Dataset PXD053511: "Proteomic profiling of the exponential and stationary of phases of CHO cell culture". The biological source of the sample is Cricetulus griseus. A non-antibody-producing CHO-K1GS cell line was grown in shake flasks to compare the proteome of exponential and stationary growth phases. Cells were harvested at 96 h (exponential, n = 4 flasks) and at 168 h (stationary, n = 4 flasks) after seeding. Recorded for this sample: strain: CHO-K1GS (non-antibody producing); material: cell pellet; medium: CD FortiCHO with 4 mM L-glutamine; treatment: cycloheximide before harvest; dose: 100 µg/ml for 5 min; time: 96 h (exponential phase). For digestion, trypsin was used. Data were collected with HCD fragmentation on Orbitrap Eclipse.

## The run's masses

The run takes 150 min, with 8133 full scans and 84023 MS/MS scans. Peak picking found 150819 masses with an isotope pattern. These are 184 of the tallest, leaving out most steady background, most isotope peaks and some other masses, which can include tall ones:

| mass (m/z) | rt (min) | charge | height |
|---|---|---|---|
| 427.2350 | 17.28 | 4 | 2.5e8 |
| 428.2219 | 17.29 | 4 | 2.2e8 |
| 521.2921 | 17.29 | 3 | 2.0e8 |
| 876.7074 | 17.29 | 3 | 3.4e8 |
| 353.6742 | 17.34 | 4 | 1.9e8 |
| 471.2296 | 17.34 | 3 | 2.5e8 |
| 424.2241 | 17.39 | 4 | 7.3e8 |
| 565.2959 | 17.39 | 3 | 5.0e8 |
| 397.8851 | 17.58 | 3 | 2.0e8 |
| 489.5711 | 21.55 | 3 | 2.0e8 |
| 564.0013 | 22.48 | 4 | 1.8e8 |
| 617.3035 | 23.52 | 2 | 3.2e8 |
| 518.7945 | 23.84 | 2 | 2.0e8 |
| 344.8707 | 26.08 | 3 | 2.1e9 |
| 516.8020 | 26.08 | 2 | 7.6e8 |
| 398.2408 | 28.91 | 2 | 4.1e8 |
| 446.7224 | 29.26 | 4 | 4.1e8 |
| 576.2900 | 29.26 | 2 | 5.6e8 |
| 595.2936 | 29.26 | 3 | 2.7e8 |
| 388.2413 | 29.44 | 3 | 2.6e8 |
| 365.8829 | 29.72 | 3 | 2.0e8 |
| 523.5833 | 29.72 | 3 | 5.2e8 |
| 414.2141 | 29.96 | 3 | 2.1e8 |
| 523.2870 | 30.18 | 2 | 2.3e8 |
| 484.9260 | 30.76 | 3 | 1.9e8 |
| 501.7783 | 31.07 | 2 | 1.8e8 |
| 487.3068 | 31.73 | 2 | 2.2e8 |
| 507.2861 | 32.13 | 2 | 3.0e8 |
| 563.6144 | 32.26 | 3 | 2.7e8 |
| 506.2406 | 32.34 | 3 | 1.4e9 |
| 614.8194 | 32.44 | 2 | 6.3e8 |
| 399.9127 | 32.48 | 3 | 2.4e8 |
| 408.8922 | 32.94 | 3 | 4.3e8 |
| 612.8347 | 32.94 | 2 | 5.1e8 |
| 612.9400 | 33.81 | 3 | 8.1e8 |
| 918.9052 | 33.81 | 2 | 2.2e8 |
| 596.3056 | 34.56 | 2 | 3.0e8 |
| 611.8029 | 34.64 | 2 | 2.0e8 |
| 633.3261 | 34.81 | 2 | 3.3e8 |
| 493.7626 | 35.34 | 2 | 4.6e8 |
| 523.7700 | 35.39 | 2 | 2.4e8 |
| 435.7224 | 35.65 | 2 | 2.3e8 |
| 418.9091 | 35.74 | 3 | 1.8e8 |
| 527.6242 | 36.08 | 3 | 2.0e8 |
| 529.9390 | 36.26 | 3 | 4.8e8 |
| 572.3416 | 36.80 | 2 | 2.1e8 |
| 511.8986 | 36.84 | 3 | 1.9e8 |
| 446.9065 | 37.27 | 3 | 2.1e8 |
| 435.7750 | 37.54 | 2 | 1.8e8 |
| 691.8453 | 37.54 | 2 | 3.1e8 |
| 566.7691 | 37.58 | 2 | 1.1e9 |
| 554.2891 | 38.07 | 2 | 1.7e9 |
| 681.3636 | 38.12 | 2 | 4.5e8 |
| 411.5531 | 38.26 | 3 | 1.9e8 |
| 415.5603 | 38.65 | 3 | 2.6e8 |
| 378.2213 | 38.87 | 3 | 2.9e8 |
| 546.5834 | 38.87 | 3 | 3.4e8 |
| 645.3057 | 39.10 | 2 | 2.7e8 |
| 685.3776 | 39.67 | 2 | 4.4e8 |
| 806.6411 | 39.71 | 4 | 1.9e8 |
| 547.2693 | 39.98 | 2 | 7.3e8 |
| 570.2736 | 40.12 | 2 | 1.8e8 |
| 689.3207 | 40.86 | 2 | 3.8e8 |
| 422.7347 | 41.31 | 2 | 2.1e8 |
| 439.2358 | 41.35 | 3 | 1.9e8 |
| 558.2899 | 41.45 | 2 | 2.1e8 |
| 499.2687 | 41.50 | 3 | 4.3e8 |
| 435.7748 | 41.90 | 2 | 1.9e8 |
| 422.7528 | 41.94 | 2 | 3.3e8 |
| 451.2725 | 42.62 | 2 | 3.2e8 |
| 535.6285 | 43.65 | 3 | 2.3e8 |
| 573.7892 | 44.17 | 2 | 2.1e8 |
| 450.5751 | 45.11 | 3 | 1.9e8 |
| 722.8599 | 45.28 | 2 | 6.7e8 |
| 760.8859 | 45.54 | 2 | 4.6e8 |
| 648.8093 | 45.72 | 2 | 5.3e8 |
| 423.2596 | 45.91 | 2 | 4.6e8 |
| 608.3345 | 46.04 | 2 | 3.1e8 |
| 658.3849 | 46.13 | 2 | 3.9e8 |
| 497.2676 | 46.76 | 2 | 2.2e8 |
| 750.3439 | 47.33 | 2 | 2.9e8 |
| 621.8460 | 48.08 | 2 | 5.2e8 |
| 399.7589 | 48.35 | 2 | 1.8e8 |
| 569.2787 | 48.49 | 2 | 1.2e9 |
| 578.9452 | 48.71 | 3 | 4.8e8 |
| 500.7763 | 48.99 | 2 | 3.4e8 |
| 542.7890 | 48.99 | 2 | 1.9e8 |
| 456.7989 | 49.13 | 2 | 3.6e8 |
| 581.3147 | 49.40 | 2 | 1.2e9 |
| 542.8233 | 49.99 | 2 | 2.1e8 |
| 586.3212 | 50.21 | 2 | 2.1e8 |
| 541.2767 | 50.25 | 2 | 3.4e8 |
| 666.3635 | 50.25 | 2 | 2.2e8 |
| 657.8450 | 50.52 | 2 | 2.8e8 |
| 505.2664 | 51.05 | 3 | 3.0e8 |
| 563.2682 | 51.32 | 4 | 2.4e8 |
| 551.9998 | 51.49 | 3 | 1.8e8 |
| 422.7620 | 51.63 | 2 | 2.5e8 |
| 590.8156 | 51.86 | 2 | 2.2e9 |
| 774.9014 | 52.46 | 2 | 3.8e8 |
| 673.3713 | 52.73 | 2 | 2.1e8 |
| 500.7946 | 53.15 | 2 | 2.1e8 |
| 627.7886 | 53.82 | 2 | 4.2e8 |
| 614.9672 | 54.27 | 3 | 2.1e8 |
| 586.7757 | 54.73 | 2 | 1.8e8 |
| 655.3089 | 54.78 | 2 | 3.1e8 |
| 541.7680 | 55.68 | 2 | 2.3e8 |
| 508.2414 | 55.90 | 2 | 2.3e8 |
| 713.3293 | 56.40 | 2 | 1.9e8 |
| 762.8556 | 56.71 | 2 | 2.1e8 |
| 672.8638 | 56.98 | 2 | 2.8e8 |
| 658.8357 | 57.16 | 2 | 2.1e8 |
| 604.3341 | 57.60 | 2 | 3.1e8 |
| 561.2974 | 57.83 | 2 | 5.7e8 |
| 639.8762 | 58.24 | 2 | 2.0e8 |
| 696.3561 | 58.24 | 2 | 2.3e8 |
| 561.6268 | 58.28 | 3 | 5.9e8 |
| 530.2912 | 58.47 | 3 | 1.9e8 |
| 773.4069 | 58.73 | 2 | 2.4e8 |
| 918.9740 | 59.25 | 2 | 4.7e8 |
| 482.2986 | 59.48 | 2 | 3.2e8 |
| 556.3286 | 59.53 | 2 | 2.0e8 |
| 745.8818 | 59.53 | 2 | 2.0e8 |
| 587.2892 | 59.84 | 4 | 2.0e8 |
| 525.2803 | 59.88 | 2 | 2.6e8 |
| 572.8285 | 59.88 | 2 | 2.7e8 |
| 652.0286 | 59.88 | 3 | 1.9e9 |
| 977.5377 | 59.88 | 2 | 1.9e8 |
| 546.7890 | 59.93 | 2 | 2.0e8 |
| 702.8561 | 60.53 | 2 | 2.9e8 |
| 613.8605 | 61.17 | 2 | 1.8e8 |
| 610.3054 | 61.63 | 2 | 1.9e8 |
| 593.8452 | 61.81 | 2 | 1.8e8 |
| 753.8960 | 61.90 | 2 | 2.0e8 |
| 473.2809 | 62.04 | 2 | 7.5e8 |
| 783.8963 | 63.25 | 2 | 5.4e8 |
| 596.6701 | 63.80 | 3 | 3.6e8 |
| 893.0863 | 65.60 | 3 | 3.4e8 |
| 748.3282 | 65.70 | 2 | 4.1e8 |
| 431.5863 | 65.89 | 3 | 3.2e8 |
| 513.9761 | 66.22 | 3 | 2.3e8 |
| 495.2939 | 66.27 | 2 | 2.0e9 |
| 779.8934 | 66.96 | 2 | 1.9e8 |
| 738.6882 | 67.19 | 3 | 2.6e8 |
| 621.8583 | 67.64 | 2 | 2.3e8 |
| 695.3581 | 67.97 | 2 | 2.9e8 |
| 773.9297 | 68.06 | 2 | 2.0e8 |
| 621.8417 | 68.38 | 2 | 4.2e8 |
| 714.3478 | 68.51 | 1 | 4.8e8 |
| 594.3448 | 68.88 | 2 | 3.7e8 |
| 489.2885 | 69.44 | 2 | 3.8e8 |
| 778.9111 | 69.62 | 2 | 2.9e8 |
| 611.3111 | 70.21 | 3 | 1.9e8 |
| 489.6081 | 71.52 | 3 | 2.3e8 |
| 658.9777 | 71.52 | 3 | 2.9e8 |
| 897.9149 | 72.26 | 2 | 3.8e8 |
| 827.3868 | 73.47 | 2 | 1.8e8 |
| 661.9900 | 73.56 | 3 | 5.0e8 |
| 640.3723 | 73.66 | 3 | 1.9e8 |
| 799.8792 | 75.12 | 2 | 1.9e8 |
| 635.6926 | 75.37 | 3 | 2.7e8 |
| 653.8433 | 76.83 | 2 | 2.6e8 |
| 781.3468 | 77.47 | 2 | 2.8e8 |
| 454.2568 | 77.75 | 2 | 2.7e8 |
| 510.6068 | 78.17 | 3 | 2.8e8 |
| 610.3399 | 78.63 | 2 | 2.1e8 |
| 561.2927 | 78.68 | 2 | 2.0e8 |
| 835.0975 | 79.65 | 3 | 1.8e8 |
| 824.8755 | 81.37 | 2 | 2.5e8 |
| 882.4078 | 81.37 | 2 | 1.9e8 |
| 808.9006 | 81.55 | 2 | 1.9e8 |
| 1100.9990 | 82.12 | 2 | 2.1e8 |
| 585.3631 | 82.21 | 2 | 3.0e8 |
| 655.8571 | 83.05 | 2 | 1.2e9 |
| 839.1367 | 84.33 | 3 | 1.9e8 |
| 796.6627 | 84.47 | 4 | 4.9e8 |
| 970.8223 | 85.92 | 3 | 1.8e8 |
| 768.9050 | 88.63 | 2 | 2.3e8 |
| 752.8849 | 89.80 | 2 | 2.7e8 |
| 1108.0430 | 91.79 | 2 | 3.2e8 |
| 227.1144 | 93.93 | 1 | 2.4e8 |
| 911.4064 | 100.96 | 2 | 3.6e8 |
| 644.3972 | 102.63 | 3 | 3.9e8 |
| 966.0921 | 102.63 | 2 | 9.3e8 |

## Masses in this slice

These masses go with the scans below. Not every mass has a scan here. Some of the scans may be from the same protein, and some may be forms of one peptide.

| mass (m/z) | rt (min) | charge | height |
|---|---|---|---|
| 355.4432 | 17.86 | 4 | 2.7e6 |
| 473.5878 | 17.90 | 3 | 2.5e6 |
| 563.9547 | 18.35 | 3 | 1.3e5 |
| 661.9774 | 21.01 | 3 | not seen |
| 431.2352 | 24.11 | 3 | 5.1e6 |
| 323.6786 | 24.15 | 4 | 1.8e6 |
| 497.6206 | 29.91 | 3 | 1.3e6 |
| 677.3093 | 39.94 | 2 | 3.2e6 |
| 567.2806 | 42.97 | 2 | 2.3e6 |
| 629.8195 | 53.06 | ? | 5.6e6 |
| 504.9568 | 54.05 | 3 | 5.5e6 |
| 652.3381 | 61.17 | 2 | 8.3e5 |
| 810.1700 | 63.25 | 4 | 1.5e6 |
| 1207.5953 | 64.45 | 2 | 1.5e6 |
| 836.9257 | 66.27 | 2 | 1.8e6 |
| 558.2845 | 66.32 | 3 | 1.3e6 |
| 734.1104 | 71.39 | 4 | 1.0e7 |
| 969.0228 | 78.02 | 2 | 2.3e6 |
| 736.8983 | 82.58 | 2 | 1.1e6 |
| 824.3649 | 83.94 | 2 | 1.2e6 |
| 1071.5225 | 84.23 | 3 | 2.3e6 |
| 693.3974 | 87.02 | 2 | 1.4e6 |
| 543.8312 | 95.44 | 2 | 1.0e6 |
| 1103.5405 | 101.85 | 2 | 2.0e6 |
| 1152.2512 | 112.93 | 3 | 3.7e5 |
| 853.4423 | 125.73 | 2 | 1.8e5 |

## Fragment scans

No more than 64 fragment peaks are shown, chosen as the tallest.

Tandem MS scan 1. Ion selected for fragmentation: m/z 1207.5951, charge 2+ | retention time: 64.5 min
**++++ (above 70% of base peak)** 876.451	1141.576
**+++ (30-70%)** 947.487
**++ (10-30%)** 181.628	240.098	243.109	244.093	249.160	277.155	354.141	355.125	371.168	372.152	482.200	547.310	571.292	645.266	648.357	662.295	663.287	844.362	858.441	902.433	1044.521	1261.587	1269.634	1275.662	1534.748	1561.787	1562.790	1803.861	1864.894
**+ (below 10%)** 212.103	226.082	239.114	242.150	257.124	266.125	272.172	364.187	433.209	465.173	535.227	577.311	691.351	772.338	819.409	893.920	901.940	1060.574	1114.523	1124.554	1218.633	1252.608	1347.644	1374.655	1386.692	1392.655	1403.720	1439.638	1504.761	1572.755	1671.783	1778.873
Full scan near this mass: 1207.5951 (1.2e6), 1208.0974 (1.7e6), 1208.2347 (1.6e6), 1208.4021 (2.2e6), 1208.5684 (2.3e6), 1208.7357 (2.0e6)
Matched peaks: 547.310 (y5); 648.357 (y6); 876.451 (y8); 947.487 (y9); 1060.574 (y10); 1218.633 (y12); 1275.662 (y13); 1403.720 (y14); 1504.761 (y15); 1561.787 (y16); 1864.894 (y19); 277.155 (b2); 364.187 (b3); 858.441 (y8-H2O); 1386.692 (y14-NH3); 433.209 (b4-H2O); 249.160 (a2); 243.109 (internal QGG); 1562.790 (y16 isotope)
Ranking:
1) YLSSVSSEGTQGGTIAPMTGTIEK [0.99]
From: Methylcrotonoyl-CoA carboxylase subunit alpha, mitochondrial (Mccc1, A0A9J7F194)

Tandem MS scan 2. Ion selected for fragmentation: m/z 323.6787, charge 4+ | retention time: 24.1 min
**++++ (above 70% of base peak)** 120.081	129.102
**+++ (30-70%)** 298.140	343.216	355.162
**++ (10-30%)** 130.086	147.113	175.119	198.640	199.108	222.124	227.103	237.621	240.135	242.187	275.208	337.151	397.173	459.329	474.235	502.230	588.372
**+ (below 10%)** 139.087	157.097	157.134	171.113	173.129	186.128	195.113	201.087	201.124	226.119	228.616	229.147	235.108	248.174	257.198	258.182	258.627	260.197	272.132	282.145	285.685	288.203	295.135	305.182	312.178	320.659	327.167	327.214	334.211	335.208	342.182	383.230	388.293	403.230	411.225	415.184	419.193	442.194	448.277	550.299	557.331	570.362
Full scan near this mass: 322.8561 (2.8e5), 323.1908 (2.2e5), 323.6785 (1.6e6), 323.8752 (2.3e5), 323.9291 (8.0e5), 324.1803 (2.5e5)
Matched peaks: 147.113 (y1); 275.208 (y2); 388.293 (y3); 459.329 (y4); 588.372 (y5); 343.216 (y6 2+); 229.147 (y6 3+); 129.102 (y1-H2O); 130.086 (y1-NH3); 257.198 (y2-H2O); 258.182 (y2-NH3); 570.362 (y5-H2O); 285.685 (y5-H2O 2+); 334.211 (y6-H2O 2+); 240.135 (b2-H2O); 355.162 (b3-H2O); 502.230 (b4-H2O); 295.135 (b5-H2O 2+); 199.108 (internal PE-CO); 201.087 (internal EA); 227.103 (internal PE); 235.108 (internal FS); 242.187 (internal LK); 298.140 (internal PEA); 411.225 (internal PEAL); 120.081 (Imm-F)
Ranking:
1) EKDFSPEALKK [0.99]
From: Eukaryotic translation initiation factor 3 subunit H (Eif3h, A0A9J7GKU3)

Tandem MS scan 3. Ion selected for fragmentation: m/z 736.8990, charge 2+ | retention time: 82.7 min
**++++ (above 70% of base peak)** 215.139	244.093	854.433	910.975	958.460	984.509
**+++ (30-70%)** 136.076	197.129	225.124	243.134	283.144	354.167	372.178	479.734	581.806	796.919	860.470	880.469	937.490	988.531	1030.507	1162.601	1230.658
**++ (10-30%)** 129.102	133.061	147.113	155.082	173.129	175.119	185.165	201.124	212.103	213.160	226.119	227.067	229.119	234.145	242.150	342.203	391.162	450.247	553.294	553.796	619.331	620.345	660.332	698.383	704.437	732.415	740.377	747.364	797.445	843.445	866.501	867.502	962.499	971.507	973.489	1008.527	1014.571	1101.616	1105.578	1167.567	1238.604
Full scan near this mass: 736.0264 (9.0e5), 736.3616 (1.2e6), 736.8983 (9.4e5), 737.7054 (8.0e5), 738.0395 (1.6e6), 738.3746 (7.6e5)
Matched peaks: 147.113 (y1); 619.331 (y5); 732.415 (y6); 860.470 (y7); 988.531 (y8); 1101.616 (y9); 1230.658 (y10); 243.134 (b2); 372.178 (b3); 129.102 (y1-H2O); 843.445 (y7-NH3); 971.507 (y8-NH3); 225.124 (b2-H2O); 354.167 (b3-H2O); 215.139 (a2)
Ranking:
1) EIEIQQLTEELK [0.99]
From: Structural maintenance of chromosomes protein 5 (Smc5, A0A9J7JJ70)
Further peaks fit a co-eluting peptide: FYGPAGPYGIFAGR (2+, m/z 736.87): 175.119 (y1); 450.247 (y4); 880.469 (y8); 937.490 (y9); 1008.527 (y10); 1105.578 (y11); 1162.601 (y12)

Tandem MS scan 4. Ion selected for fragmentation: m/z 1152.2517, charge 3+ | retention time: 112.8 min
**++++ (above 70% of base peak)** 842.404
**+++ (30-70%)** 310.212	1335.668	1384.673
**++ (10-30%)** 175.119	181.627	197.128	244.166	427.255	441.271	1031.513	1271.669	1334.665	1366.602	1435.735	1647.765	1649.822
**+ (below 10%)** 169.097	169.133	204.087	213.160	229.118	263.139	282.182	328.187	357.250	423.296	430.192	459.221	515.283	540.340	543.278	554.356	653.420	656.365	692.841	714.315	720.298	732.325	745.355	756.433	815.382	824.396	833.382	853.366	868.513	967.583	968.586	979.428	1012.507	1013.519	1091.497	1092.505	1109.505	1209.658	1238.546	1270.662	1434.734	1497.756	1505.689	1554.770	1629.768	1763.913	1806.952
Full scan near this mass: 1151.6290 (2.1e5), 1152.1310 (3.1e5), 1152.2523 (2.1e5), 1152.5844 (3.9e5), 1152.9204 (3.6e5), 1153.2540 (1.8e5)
Matched peaks: no assignments
Ranking: no confident match
Some peaks fit a peptide that may have been co-isolated: SGSVQTC[Carbamidomethyl]IFEEQPALPVLLPTSSGLPPGWEEK (3+, m/z 1151.92): 459.221 (b5); 720.298 (b7); 745.355 (y6); 833.382 (b8); 842.404 (y7); 1012.507 (y9); 1366.602 (b12); 1384.673 (y13); 1497.756 (y14); 1647.765 (b15); 1806.952 (y17)

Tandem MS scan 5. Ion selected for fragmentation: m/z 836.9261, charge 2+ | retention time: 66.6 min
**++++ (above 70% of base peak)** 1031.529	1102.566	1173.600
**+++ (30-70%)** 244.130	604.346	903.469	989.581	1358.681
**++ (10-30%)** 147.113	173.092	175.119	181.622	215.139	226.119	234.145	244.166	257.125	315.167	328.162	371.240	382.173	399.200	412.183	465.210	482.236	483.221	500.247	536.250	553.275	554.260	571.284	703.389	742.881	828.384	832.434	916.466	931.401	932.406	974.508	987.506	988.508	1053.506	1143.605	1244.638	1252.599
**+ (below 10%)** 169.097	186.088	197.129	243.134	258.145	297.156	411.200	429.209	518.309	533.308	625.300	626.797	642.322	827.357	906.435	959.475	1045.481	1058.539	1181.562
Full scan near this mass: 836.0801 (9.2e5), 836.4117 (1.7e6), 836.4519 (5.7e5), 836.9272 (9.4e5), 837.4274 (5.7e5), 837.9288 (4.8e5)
Matched peaks: 215.139 (y2); 371.240 (y3); 518.309 (y4); 703.389 (y6); 832.434 (y7); 903.469 (y8); 974.508 (y9); 1031.529 (y10); 1102.566 (y11); 1173.600 (y12); 1244.638 (y13); 1358.681 (y14); 173.092 (b2); 244.130 (b3); 315.167 (b4); 429.209 (b5); 500.247 (b6); 571.284 (b7); 642.322 (b8); 197.129 (y2-H2O); 226.119 (b3-H2O); 297.156 (b4-H2O); 411.200 (b5-H2O); 412.183 (b5-NH3); 482.236 (b6-H2O); 483.221 (b6-NH3); 553.275 (b7-H2O); 554.260 (b7-NH3); 625.300 (b8-NH3); 186.088 (internal AN); 257.125 (internal AAN); 328.162 (internal AAAN)
Ranking:
1) TAAANAAAGAAENAFRVP [0.99]
From: Secretory carrier-associated membrane protein (Scamp3, A0A8C2MZ64)
Further peaks fit a co-eluting peptide: GC[Carbamidomethyl]GFAQFMTQEAAQK (2+, m/z 837.38): 147.113 (y1); 906.435 (y8); 1053.506 (y9); 1181.562 (y10); 1252.599 (y11)

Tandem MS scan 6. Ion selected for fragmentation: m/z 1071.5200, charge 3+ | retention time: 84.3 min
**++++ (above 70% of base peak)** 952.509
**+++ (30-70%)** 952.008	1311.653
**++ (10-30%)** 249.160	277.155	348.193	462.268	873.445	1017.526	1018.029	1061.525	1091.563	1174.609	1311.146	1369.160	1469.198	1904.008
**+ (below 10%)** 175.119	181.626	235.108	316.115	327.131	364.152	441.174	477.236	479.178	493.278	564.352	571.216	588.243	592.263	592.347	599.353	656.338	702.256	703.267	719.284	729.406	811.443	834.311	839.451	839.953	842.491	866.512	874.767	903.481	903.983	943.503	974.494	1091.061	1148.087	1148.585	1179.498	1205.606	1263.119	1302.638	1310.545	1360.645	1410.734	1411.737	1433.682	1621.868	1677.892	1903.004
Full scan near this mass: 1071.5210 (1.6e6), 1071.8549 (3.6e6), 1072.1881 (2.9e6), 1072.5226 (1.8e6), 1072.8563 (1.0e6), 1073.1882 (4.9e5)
Matched peaks: 175.119 (y1); 462.268 (y4); 873.445 (y8); 974.494 (y9); 1061.525 (y10); 1174.609 (y11); 656.338 (y12 2+); 1410.734 (y13); 1677.892 (y16); 839.451 (y16 2+); 903.481 (y18 2+); 1903.004 (y19); 952.008 (y19 2+); 1017.526 (y20 2+); 1091.061 (y21 2+); 1148.087 (y22 2+); 1311.146 (y25 2+); 277.155 (b2); 348.193 (b3); 477.236 (b4); 592.263 (b5); 1179.498 (b10); 1310.545 (b11); 1469.198 (b28 2+); 943.503 (y19-NH3 2+); 1302.638 (y25-NH3 2+); 249.160 (a2); 235.108 (internal YA); 316.115 (internal AED); 327.131 (internal PDN); 364.152 (internal YAE); 441.174 (internal PDNN); 479.178 (internal YAED); 493.278 (internal PGAGPL); 588.243 (internal PDNNF); 719.284 (internal PDNNFM); 839.953 (y16 2+ isotope); 903.983 (y18 2+ isotope); 952.509 (y19 2+ isotope); 1018.029 (y20 2+ isotope); 1091.563 (y21 2+ isotope); 1148.585 (y22 2+ isotope); 1411.737 (y13 isotope); 1904.008 (y19 isotope)
Ranking:
1) IYAEDPDNNFMPGAGPLVHLSTPQADVSTR [0.99]
From: Methylcrotonoyl-CoA carboxylase subunit alpha, mitochondrial (Mccc1, A0A9J7F194)

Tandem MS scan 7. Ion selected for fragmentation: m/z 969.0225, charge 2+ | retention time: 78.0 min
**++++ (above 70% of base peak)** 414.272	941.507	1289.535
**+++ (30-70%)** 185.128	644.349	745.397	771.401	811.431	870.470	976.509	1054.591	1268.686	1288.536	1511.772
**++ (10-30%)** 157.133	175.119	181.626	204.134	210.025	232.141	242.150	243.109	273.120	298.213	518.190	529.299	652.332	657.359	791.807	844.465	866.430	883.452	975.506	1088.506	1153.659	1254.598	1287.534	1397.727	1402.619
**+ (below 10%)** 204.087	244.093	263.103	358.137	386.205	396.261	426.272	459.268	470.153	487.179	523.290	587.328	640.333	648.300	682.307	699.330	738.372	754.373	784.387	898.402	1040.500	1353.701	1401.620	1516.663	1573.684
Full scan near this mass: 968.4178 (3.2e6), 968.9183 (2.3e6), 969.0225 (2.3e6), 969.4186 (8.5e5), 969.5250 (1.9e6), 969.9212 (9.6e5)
Matched peaks: 204.134 (y2); 414.272 (y4); 529.299 (y5); 657.359 (y6); 771.401 (y7); 870.470 (y8); 941.507 (y9); 1054.591 (y10); 1153.659 (y11); 1268.686 (y12); 1397.727 (y13); 1511.772 (y14); 185.128 (b2); 298.213 (b3); 426.272 (b4); 784.387 (b7); 883.452 (b8); 396.261 (y4-H2O); 640.333 (y6-NH3); 754.373 (y7-NH3); 523.290 (b5-NH3); 652.332 (b6-NH3); 866.430 (b8-NH3); 157.133 (a2); 242.150 (internal LQ); 243.109 (internal QN); 244.093 (internal NE); 358.137 (internal NQD); 487.179 (internal QNED)
Ranking:
1) ALLQNEDVIAVNQDPLGK [0.99]
From: Alpha-galactosidase (Gla, A0A8C2QMJ7)

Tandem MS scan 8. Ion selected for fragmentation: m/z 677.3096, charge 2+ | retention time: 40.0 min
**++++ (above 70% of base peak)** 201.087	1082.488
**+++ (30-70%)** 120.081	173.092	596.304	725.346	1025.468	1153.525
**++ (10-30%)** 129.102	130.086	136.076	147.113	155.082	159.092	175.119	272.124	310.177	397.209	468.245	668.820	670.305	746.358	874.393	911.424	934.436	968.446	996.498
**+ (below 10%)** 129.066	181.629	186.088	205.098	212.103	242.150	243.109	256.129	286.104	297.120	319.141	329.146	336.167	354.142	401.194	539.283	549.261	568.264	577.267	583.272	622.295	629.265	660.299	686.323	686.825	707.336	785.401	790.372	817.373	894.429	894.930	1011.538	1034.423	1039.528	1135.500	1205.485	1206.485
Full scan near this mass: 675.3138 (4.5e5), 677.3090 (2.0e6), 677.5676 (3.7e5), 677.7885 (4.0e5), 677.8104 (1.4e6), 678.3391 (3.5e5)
Matched peaks: 147.113 (y1); 310.177 (y2); 397.209 (y3); 468.245 (y4); 539.283 (y5); 596.304 (y6); 725.346 (y7); 911.424 (y8); 968.446 (y9); 1025.468 (y10); 1082.488 (y11); 1153.525 (y12); 577.267 (y12 2+); 201.087 (b2); 272.124 (b3); 329.146 (b4); 629.265 (b7); 129.102 (y1-H2O); 130.086 (y1-NH3); 707.336 (y7-H2O); 568.264 (y12-H2O 2+); 173.092 (a2); 129.066 (internal AG); 186.088 (internal AGG); 243.109 (internal AGGG); 136.076 (Imm-Y); 159.092 (Imm-W)
Ranking:
1) AEAGGGWEGAASYK [0.99]
From: WW domain-binding protein 2 (Wbp2, G3HTV2)

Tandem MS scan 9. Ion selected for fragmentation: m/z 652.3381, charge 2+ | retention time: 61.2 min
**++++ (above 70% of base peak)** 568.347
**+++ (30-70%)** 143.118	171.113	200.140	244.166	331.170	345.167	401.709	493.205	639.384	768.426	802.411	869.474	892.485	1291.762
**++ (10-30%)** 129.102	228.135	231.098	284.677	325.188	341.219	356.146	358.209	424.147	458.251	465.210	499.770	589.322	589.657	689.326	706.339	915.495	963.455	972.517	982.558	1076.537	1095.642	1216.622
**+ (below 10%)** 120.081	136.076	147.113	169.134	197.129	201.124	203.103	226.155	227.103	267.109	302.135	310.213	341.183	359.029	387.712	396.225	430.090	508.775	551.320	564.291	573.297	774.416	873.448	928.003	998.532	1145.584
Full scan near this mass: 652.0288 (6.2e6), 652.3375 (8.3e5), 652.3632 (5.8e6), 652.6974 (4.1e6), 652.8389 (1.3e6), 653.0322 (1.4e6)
Matched peaks: 147.113 (y1); 706.339 (y6); 963.455 (y8); 1076.537 (y9); 228.135 (b2); 341.219 (b3); 129.102 (y1-H2O); 200.140 (a2)
Ranking:
1) NILAWTTDNQK [0.90]
From: Alpha-galactosidase (Gla, A0A8C2QMJ7)
Further peaks fit a co-eluting peptide: VAPEEHPVLLTEAPLNPK (3+, m/z 652.03): 171.113 (b2); 244.166 (y2); 358.209 (y3); 568.347 (y5); 639.384 (y6); 768.426 (y7); 869.474 (y8); 972.517 (b9); 982.558 (y9); 1095.642 (y10); 1291.762 (y12)

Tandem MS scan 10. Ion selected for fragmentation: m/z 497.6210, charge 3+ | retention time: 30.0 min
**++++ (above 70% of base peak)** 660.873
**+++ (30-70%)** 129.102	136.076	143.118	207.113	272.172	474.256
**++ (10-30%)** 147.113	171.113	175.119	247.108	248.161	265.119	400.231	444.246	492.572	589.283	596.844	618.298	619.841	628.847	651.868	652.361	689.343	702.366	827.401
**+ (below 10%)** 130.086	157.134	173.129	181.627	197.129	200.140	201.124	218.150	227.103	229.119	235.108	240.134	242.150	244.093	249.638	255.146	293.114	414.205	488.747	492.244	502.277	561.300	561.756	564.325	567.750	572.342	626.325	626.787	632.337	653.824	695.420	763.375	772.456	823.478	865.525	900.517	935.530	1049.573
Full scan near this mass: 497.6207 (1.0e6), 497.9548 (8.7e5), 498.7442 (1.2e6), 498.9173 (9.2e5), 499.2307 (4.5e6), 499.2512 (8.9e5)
Matched peaks: 175.119 (y1); 272.172 (y2); 249.638 (y4 2+); 626.325 (y5); 935.530 (y8); 596.844 (y10 2+); 660.873 (y11 2+); 171.113 (b2); 865.525 (b8); 255.146 (y2-NH3); 651.868 (y11-H2O 2+); 652.361 (y11-NH3 2+); 143.118 (a2)
Ranking:
1) AVQTRPVLQPEPR [0.99]
From: Protein PAT1 homolog 1 (Patl1, A0A9J7GWY9)
Further peaks fit a co-eluting peptide: AYENLQTVKPEAK (3+, m/z 497.60): 147.113 (y1); 218.150 (y2); 235.108 (b2); 444.246 (y4); 572.342 (y5); 772.456 (y7); 900.517 (y8)

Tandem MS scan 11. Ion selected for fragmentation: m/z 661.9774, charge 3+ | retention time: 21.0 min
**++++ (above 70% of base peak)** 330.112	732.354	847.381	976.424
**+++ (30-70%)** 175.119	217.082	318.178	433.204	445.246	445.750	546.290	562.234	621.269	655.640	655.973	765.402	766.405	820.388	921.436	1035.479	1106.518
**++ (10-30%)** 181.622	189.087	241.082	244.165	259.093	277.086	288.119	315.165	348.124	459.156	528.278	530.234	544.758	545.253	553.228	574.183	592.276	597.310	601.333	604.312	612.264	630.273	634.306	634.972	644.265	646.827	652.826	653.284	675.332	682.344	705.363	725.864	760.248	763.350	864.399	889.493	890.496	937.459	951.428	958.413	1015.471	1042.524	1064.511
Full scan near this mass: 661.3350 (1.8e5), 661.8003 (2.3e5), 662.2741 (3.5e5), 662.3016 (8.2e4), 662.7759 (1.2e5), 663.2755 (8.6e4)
Matched peaks: no assignments
Ranking: no reliable match
Some peaks fit a peptide that may have been co-isolated: SEANTDLM[Oxidation]GGSPK (2+, m/z 661.80): 217.082 (b2); 244.165 (y2); 288.119 (b3); 592.276 (y6); 705.363 (y7); 820.388 (y8); 921.436 (y9); 1035.479 (y10); 1106.518 (y11)

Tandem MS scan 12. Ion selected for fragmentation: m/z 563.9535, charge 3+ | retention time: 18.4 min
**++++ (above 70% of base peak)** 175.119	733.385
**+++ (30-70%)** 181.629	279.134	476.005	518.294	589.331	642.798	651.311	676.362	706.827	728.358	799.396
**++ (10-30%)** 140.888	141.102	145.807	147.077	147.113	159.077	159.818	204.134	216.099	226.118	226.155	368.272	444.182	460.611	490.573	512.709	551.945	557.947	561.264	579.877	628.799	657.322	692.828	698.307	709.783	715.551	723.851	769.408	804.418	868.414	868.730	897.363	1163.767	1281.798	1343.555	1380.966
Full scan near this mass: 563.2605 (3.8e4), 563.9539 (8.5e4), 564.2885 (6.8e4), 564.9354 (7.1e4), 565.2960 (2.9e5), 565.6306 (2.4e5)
Matched peaks: 147.113 (y1); 204.134 (y2); 518.294 (y6); 589.331 (y7); 676.362 (y8); 733.385 (y9); 804.418 (y10); 657.322 (b7); 728.358 (b8); 799.396 (b9); 868.414 (b10-H2O); 557.947 (prec-H2O 3+); 216.099 (internal GTG)
Ranking:
1) KEGTGPSAASAGSAGSAVGK [0.99]
From: Eukaryotic translation initiation factor 3 subunit H (Eif3h, A0A9J7GKU3)

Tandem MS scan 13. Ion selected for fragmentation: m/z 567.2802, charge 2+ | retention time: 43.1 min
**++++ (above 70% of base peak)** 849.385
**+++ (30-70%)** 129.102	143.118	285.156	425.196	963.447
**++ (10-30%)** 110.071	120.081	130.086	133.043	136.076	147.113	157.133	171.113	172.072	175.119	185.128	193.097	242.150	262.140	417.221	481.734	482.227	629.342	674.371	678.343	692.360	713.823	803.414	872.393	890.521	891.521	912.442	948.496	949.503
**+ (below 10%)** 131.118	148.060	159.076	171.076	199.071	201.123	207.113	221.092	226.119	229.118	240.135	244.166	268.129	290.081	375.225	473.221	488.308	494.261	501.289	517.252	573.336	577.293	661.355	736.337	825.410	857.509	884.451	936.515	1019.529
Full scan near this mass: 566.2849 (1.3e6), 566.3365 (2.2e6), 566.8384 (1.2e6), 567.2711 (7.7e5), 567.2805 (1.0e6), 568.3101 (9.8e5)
Matched peaks: 147.113 (y1); 262.140 (y2); 375.225 (y3); 488.308 (y4); 674.371 (y6); 803.414 (y7); 963.447 (y8); 482.227 (y8 2+); 171.113 (b2); 129.102 (y1-H2O); 130.086 (y1-NH3); 473.221 (y8-H2O 2+); 143.118 (a2); 133.043 (Imm-C(cam))
Ranking:
1) GLC[Carbamidomethyl]EGEIIDK [0.99]
From: Structural maintenance of chromosomes protein 5 (Smc5, A0A9J7JJ70)

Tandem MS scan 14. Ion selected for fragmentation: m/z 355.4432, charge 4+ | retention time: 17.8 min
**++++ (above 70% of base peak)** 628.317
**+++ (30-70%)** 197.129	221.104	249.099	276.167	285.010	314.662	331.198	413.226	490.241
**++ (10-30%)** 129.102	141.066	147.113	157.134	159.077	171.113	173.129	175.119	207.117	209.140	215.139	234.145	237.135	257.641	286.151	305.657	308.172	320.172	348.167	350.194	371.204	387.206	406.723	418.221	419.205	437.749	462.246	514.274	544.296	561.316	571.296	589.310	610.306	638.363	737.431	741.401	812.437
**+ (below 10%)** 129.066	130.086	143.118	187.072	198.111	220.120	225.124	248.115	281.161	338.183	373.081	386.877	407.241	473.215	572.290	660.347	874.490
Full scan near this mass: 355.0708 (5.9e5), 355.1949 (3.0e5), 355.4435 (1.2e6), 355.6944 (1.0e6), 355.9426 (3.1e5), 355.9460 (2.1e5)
Matched peaks: 175.119 (y1); 276.167 (y2); 413.226 (y3); 207.117 (y3 2+); 514.274 (y4); 257.641 (y4 2+); 571.296 (y5); 286.151 (y5 2+); 628.317 (y6); 314.662 (y6 2+); 741.401 (y7); 371.204 (y7 2+); 812.437 (y8); 406.723 (y8 2+); 350.194 (y10 3+); 198.111 (y3-H2O 2+); 610.306 (y6-H2O); 305.657 (y6-H2O 2+); 225.124 (b2-H2O); 490.241 (b4-H2O); 589.310 (b5-H2O); 660.347 (b6-H2O); 215.139 (a2); 141.066 (internal GT-H2O); 143.118 (internal VA-CO); 159.077 (internal GT); 171.113 (internal VA); 209.140 (internal HV-CO); 237.135 (internal HV); 308.172 (internal HVA)
Ranking:
1) ELQHVALGGTHTR [0.99]
From: Secretory carrier-associated membrane protein (Scamp3, A0A8C2MZ64)

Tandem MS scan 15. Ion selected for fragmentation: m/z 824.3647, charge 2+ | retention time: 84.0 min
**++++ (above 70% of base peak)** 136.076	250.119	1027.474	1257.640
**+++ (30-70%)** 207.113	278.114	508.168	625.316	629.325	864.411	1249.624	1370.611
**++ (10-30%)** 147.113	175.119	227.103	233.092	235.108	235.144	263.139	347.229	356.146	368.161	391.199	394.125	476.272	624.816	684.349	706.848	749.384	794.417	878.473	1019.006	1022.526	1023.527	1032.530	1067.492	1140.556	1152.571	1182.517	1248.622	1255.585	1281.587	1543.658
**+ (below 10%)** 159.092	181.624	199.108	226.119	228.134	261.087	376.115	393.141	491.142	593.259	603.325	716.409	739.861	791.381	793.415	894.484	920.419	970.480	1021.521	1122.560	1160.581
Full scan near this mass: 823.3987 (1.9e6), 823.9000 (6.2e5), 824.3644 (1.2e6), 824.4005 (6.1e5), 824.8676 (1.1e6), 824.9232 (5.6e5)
Matched peaks: 147.113 (y1); 347.229 (y3); 476.272 (y4); 749.384 (y6); 864.411 (y7); 1027.474 (y8); 1140.556 (y9); 1255.585 (y10); 1370.611 (y11); 278.114 (b2); 393.141 (b3); 508.168 (b4); 261.087 (b2-NH3); 376.115 (b3-NH3); 491.142 (b4-NH3); 250.119 (a2); 394.125 (internal YDD); 136.076 (Imm-Y); 159.092 (Imm-W)
Ranking:
1) NYDDIYDSWESIK [0.99]
From: Alpha-galactosidase (Gla, A0A8C2QMJ7)
Further peaks fit a co-eluting peptide: YVQPQGC[Carbamidomethyl]VLEWIR (2+, m/z 824.42): 175.119 (y1); 263.139 (b2); 391.199 (b3); 603.325 (y4); 716.409 (y5); 1032.530 (y8); 1257.640 (y10)

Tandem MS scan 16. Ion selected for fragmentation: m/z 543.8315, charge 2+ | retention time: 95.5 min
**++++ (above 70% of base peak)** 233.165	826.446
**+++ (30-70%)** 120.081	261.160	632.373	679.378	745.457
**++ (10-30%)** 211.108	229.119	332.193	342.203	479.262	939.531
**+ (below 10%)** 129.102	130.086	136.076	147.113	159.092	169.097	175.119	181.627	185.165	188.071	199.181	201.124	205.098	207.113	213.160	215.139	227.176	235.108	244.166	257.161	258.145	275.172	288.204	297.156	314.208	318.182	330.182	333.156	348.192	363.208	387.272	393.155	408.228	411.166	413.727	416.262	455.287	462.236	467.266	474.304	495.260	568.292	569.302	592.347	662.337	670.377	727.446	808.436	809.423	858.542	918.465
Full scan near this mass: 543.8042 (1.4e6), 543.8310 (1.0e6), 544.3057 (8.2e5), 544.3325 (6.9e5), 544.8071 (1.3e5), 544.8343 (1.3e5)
Matched peaks: 175.119 (y1); 288.204 (y2); 387.272 (y3); 474.304 (y4); 632.373 (y6); 745.457 (y7); 858.542 (y8); 229.119 (b2); 342.203 (b3); 455.287 (b4); 727.446 (y7-H2O); 211.108 (b2-H2O); 201.124 (a2); 314.208 (a3); 258.145 (internal ASV)
Ranking:
1) [Acetyl]-SVILSASVIR [0.99]
From: Vesicle-trafficking protein SEC22a (H671_4g11748, A0A061I855)
Further peaks fit a co-eluting peptide: FLFSLFGQK (2+, m/z 543.80): 147.113 (y1); 261.160 (b2); 275.172 (y2); 332.193 (y3); 408.228 (b3); 479.262 (y4); 495.260 (b4); 592.347 (y5); 679.378 (y6); 826.446 (y7); 939.531 (y8)

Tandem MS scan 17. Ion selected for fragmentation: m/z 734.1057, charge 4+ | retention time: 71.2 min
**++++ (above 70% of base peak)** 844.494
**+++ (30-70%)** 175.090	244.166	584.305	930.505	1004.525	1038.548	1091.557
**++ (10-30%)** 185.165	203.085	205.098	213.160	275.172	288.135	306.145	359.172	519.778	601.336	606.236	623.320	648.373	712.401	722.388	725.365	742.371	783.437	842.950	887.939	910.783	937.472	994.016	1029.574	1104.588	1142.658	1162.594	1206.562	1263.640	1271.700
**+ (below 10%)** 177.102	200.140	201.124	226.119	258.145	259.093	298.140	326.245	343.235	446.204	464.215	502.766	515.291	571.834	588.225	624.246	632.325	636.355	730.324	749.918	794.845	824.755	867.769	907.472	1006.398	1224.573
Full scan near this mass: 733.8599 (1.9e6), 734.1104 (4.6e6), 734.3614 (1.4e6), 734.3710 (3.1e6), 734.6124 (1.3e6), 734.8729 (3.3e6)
Matched peaks: no assignments
Ranking: no confident match
Some peaks fit a peptide that may have been co-isolated: GFTASC[Carbamidomethyl]PVSAFVPK (2+, m/z 734.37): 205.098 (b2); 244.166 (y2); 306.145 (b3); 343.235 (y3); 464.215 (b5); 624.246 (b6); 648.373 (y6); 844.494 (y8); 1004.525 (y9); 1091.557 (y10); 1162.594 (y11); 1224.573 (b12); 1263.640 (y12)

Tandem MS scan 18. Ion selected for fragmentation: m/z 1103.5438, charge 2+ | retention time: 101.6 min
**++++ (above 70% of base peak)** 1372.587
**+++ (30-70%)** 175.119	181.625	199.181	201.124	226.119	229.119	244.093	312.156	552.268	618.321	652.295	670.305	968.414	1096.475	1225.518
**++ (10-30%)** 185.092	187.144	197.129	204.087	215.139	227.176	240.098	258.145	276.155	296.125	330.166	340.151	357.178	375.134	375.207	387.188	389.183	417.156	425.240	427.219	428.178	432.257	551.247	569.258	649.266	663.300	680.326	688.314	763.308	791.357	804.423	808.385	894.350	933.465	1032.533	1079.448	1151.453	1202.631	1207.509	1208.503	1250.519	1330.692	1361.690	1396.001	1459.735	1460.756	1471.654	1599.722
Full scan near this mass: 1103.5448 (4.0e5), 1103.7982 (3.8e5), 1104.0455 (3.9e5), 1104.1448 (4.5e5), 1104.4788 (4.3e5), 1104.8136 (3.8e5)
Matched peaks: no assignments
Ranking: no reliable match
Some peaks fit a peptide that may have been co-isolated: ELDQTTPQYMENMEQVFEQC[Carbamidomethyl]QQFEEK (3+, m/z 1103.80): 276.155 (y2); 552.268 (y4); 680.326 (y5); 688.314 (b6); 808.385 (y6); 968.414 (y7); 1096.475 (y8); 1225.518 (y9); 1372.587 (y10); 1471.654 (y11)

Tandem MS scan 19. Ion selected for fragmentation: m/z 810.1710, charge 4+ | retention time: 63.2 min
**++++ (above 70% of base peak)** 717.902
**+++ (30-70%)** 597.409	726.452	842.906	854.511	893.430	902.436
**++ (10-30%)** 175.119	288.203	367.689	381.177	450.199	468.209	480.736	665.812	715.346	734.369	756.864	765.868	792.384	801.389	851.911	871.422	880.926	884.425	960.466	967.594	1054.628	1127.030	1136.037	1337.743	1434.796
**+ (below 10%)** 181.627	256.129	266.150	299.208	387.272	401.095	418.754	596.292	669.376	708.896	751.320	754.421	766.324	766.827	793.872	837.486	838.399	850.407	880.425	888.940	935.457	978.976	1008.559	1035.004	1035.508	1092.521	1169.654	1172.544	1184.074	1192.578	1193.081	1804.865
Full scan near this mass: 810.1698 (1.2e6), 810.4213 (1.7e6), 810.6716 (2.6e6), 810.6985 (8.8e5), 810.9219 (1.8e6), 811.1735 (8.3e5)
Matched peaks: 175.119 (y1); 288.203 (y2); 387.272 (y3); 597.409 (y5); 299.208 (y5 2+); 726.452 (y6); 854.511 (y7); 967.594 (y8); 1054.628 (y9); 1169.654 (y10); 1337.743 (y12); 669.376 (y12 2+); 1434.796 (y13); 717.902 (y13 2+); 734.369 (b7); 367.689 (b7 2+); 960.466 (b9); 480.736 (b9 2+); 1172.544 (b11); 665.812 (b13 2+); 715.346 (b14 2+); 765.868 (b15 2+); 801.389 (b16 2+); 851.911 (b17 2+); 902.436 (b18 2+); 1035.004 (b21 2+); 1092.521 (b22 2+); 1136.037 (b23 2+); 1192.578 (b24 2+); 837.486 (y7-NH3); 418.754 (y7-H2O 2+); 708.896 (y13-H2O 2+); 756.864 (b15-H2O 2+); 792.384 (b16-H2O 2+); 842.906 (b17-H2O 2+); 893.430 (b18-H2O 2+); 1127.030 (b23-H2O 2+); 1184.074 (b24-NH3 2+); 256.129 (internal PSA); 266.150 (internal PPA); 381.177 (internal PPAD); 468.209 (internal PPADS); 1035.508 (b21 2+ isotope); 1193.081 (b24 2+ isotope)
Ranking:
1) HRGPSAQPEPDTGVTATTPPADSLQEPLVLR [0.99]
From: Transmembrane and ubiquitin-like domain-containing protein 1 (A0A8C2LIR5)

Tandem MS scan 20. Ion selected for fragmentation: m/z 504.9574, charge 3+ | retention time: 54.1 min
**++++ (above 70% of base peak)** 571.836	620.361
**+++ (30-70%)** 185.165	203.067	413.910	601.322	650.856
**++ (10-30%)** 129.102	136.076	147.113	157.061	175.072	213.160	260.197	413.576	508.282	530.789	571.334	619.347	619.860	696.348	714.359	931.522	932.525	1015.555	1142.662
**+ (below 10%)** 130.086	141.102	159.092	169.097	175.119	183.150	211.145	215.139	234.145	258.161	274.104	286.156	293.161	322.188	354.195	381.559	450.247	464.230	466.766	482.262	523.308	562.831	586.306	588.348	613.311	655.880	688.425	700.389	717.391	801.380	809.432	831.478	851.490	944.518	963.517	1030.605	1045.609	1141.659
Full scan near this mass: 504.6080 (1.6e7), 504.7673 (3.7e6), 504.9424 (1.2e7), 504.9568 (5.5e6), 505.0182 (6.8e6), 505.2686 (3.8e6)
Matched peaks: 147.113 (y1); 234.145 (y2); 944.518 (y9); 1015.555 (y10); 508.282 (y10 2+); 601.322 (y11 2+); 650.856 (y12 2+); 700.389 (y13 2+); 213.160 (b2); 129.102 (y1-H2O); 130.086 (y1-NH3); 185.165 (a2); 159.092 (Imm-W)
Ranking:
1) LVVWAADRPSALSK [0.99]
From: Methylcrotonoyl-CoA carboxylase subunit alpha, mitochondrial (Mccc1, A0A9J7F194)
Further peaks fit a co-eluting peptide: ALHQYTLEPSEKPFDLK (4+, m/z 504.77): 260.197 (y2); 322.188 (b3); 450.247 (b4); 613.311 (b5); 619.347 (y5); 714.359 (b6); 963.517 (y8)

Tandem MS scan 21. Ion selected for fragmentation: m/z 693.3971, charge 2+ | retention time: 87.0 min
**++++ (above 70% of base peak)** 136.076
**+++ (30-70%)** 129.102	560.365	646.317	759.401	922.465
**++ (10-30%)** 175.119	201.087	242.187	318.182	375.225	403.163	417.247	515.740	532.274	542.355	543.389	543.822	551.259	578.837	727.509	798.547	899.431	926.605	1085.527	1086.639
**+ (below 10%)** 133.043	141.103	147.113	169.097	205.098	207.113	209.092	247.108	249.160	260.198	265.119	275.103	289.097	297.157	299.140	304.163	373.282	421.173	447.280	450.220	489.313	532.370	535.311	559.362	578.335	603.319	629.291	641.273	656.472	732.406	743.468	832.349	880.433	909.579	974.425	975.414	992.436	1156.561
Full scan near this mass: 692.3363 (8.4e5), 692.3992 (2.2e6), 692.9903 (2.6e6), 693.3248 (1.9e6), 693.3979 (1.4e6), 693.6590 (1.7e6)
Matched peaks: 147.113 (y1); 260.198 (y2); 373.282 (y3); 543.389 (y5); 656.472 (y6); 727.509 (y7); 798.547 (y8); 926.605 (y9); 1086.639 (y10); 543.822 (y10 2+); 201.087 (b2); 129.102 (y1-H2O); 242.187 (y2-H2O); 909.579 (y9-NH3); 535.311 (y10-NH3 2+); 641.273 (b6-H2O); 133.043 (Imm-C(cam))
Ranking:
1) EAVC[Carbamidomethyl]QAALGLILK [0.99]
From: Methylcrotonoyl-CoA carboxylase subunit alpha, mitochondrial (Mccc1, A0A9J7F194)
Further peaks fit a co-eluting peptide: EYQLNDSAAYYLNDLER (3+, m/z 692.99): 175.119 (y1); 304.163 (y2); 417.247 (y3); 421.173 (b3); 532.274 (y4); 646.317 (y5); 759.401 (y6); 922.465 (y7); 992.436 (b9); 1085.527 (y8); 1156.561 (y9)

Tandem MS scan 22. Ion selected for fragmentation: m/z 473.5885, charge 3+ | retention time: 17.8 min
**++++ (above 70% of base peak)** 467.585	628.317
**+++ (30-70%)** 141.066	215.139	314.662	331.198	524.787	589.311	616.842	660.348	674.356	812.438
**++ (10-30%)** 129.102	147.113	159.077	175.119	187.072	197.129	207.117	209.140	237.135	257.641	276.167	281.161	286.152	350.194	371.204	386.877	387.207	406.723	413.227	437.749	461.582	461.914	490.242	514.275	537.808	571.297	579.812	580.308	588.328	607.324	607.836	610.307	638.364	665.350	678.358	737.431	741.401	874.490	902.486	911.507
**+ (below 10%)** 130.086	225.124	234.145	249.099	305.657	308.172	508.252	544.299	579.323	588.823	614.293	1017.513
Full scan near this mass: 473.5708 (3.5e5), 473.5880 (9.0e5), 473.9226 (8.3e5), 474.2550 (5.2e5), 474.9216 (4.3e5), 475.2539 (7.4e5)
Same neutral mass as scan 14, at another charge and at about the same time. Recurring here: that scan's y5 2+, y6, y6 2+, y7, y7 2+, y8, y8 2+ and y10 3+.
Matched peaks: 175.119 (y1); 276.167 (y2); 413.227 (y3); 207.117 (y3 2+); 514.275 (y4); 257.641 (y4 2+); 571.297 (y5); 286.152 (y5 2+); 628.317 (y6); 314.662 (y6 2+); 741.401 (y7); 371.204 (y7 2+); 812.438 (y8); 406.723 (y8 2+); 911.507 (y9); 524.787 (y10 2+); 350.194 (y10 3+); 508.252 (b4); 607.324 (b5); 678.358 (b6); 610.307 (y6-H2O); 305.657 (y6-H2O 2+); 579.812 (y11-H2O 2+); 580.308 (y11-NH3 2+); 225.124 (b2-H2O); 490.242 (b4-H2O); 589.311 (b5-H2O); 660.348 (b6-H2O); 215.139 (a2); 579.323 (a5); 467.585 (prec-H2O 3+); 141.066 (internal GT-H2O); 159.077 (internal GT); 209.140 (internal HV-CO); 237.135 (internal HV); 308.172 (internal HVA)
Ranking:
1) ELQHVALGGTHTR [0.99]
From: Secretory carrier-associated membrane protein (Scamp3, A0A8C2MZ64)

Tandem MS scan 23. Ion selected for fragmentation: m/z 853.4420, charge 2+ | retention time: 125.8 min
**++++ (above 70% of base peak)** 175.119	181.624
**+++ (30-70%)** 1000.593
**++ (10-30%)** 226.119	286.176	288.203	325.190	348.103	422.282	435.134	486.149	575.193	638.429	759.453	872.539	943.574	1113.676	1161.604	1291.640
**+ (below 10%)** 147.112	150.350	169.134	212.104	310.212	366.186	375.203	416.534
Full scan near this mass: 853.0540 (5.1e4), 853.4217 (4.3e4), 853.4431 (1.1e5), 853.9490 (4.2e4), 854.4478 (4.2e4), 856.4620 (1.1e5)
Matched peaks: no assignments
Ranking: no confident match

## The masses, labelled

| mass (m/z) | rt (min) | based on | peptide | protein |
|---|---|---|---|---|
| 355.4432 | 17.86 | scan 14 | ELQHVALGGTHTR | Scamp3 |
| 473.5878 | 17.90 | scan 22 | ELQHVALGGTHTR | Scamp3 |
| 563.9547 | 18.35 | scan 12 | KEGTGPSAASAGSAGSAVGK | Eif3h |
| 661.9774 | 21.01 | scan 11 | unknown | - |
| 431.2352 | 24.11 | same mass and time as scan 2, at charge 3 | EKDFSPEALKK | Eif3h |
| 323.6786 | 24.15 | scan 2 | EKDFSPEALKK | Eif3h |
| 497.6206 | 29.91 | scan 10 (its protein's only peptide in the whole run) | AVQTRPVLQPEPR | Patl1 (rests on one peptide) |
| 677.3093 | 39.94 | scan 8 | AEAGGGWEGAASYK | Wbp2 |
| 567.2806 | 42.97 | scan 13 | GLC[Carbamidomethyl]EGEIIDK | Smc5 |
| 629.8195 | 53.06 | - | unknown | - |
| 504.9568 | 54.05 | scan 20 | LVVWAADRPSALSK | Mccc1 |
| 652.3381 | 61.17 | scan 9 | NILAWTTDNQK | Gla |
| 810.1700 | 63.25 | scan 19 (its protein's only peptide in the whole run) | HRGPSAQPEPDTGVTATTPPADSLQEPLVLR | Transmembrane and ubiquitin-like domain-containing protein 1 (A0A8C2LIR5) (rests on one peptide) |
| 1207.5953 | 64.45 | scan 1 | YLSSVSSEGTQGGTIAPMTGTIEK | Mccc1 |
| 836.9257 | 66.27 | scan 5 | TAAANAAAGAAENAFRVP | Scamp3 |
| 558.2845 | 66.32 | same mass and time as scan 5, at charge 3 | TAAANAAAGAAENAFRVP | Scamp3 |
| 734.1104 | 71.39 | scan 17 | unknown | - |
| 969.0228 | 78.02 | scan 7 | ALLQNEDVIAVNQDPLGK | Gla |
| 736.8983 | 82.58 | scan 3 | EIEIQQLTEELK | Smc5 |
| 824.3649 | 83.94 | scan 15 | NYDDIYDSWESIK | Gla |
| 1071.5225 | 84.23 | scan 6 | IYAEDPDNNFMPGAGPLVHLSTPQADVSTR | Mccc1 |
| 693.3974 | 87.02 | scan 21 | EAVC[Carbamidomethyl]QAALGLILK | Mccc1 |
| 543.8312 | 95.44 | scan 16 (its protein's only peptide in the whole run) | [Acetyl]-SVILSASVIR | Vesicle-trafficking protein SEC22a (A0A061I855) (rests on one peptide) |
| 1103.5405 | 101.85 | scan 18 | unknown | - |
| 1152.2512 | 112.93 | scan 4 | unknown | - |
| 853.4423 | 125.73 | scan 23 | unknown | - |

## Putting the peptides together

- Scans 1, 6, 20 and 21: 4 peptides of Methylcrotonoyl-CoA carboxylase subunit alpha, mitochondrial (Mccc1, A0A9J7F194). These scans cover residues 382-411, 433-446, 502-514 and 632-655 of its 717 residues.
- Scans 2 and 12: 2 peptides of Eukaryotic translation initiation factor 3 subunit H (Eif3h, A0A9J7GKU3). These scans cover residues 5-24 and 179-189 of its 352 residues.
- Scans 3 and 13: 2 peptides of Structural maintenance of chromosomes protein 5 (Smc5, A0A9J7JJ70). These scans cover residues 415-424 and 910-921 of its 1115 residues.
- Scans 5, 14 and 22: 2 peptides of Secretory carrier-associated membrane protein (Scamp3, A0A8C2MZ64). These scans cover residues 123-135 and 334-351 of its 351 residues.
- Scans 7, 9 and 15: 3 peptides of Alpha-galactosidase (Gla, A0A8C2QMJ7). These scans cover residues 230-253 and 311-328 of its 422 residues.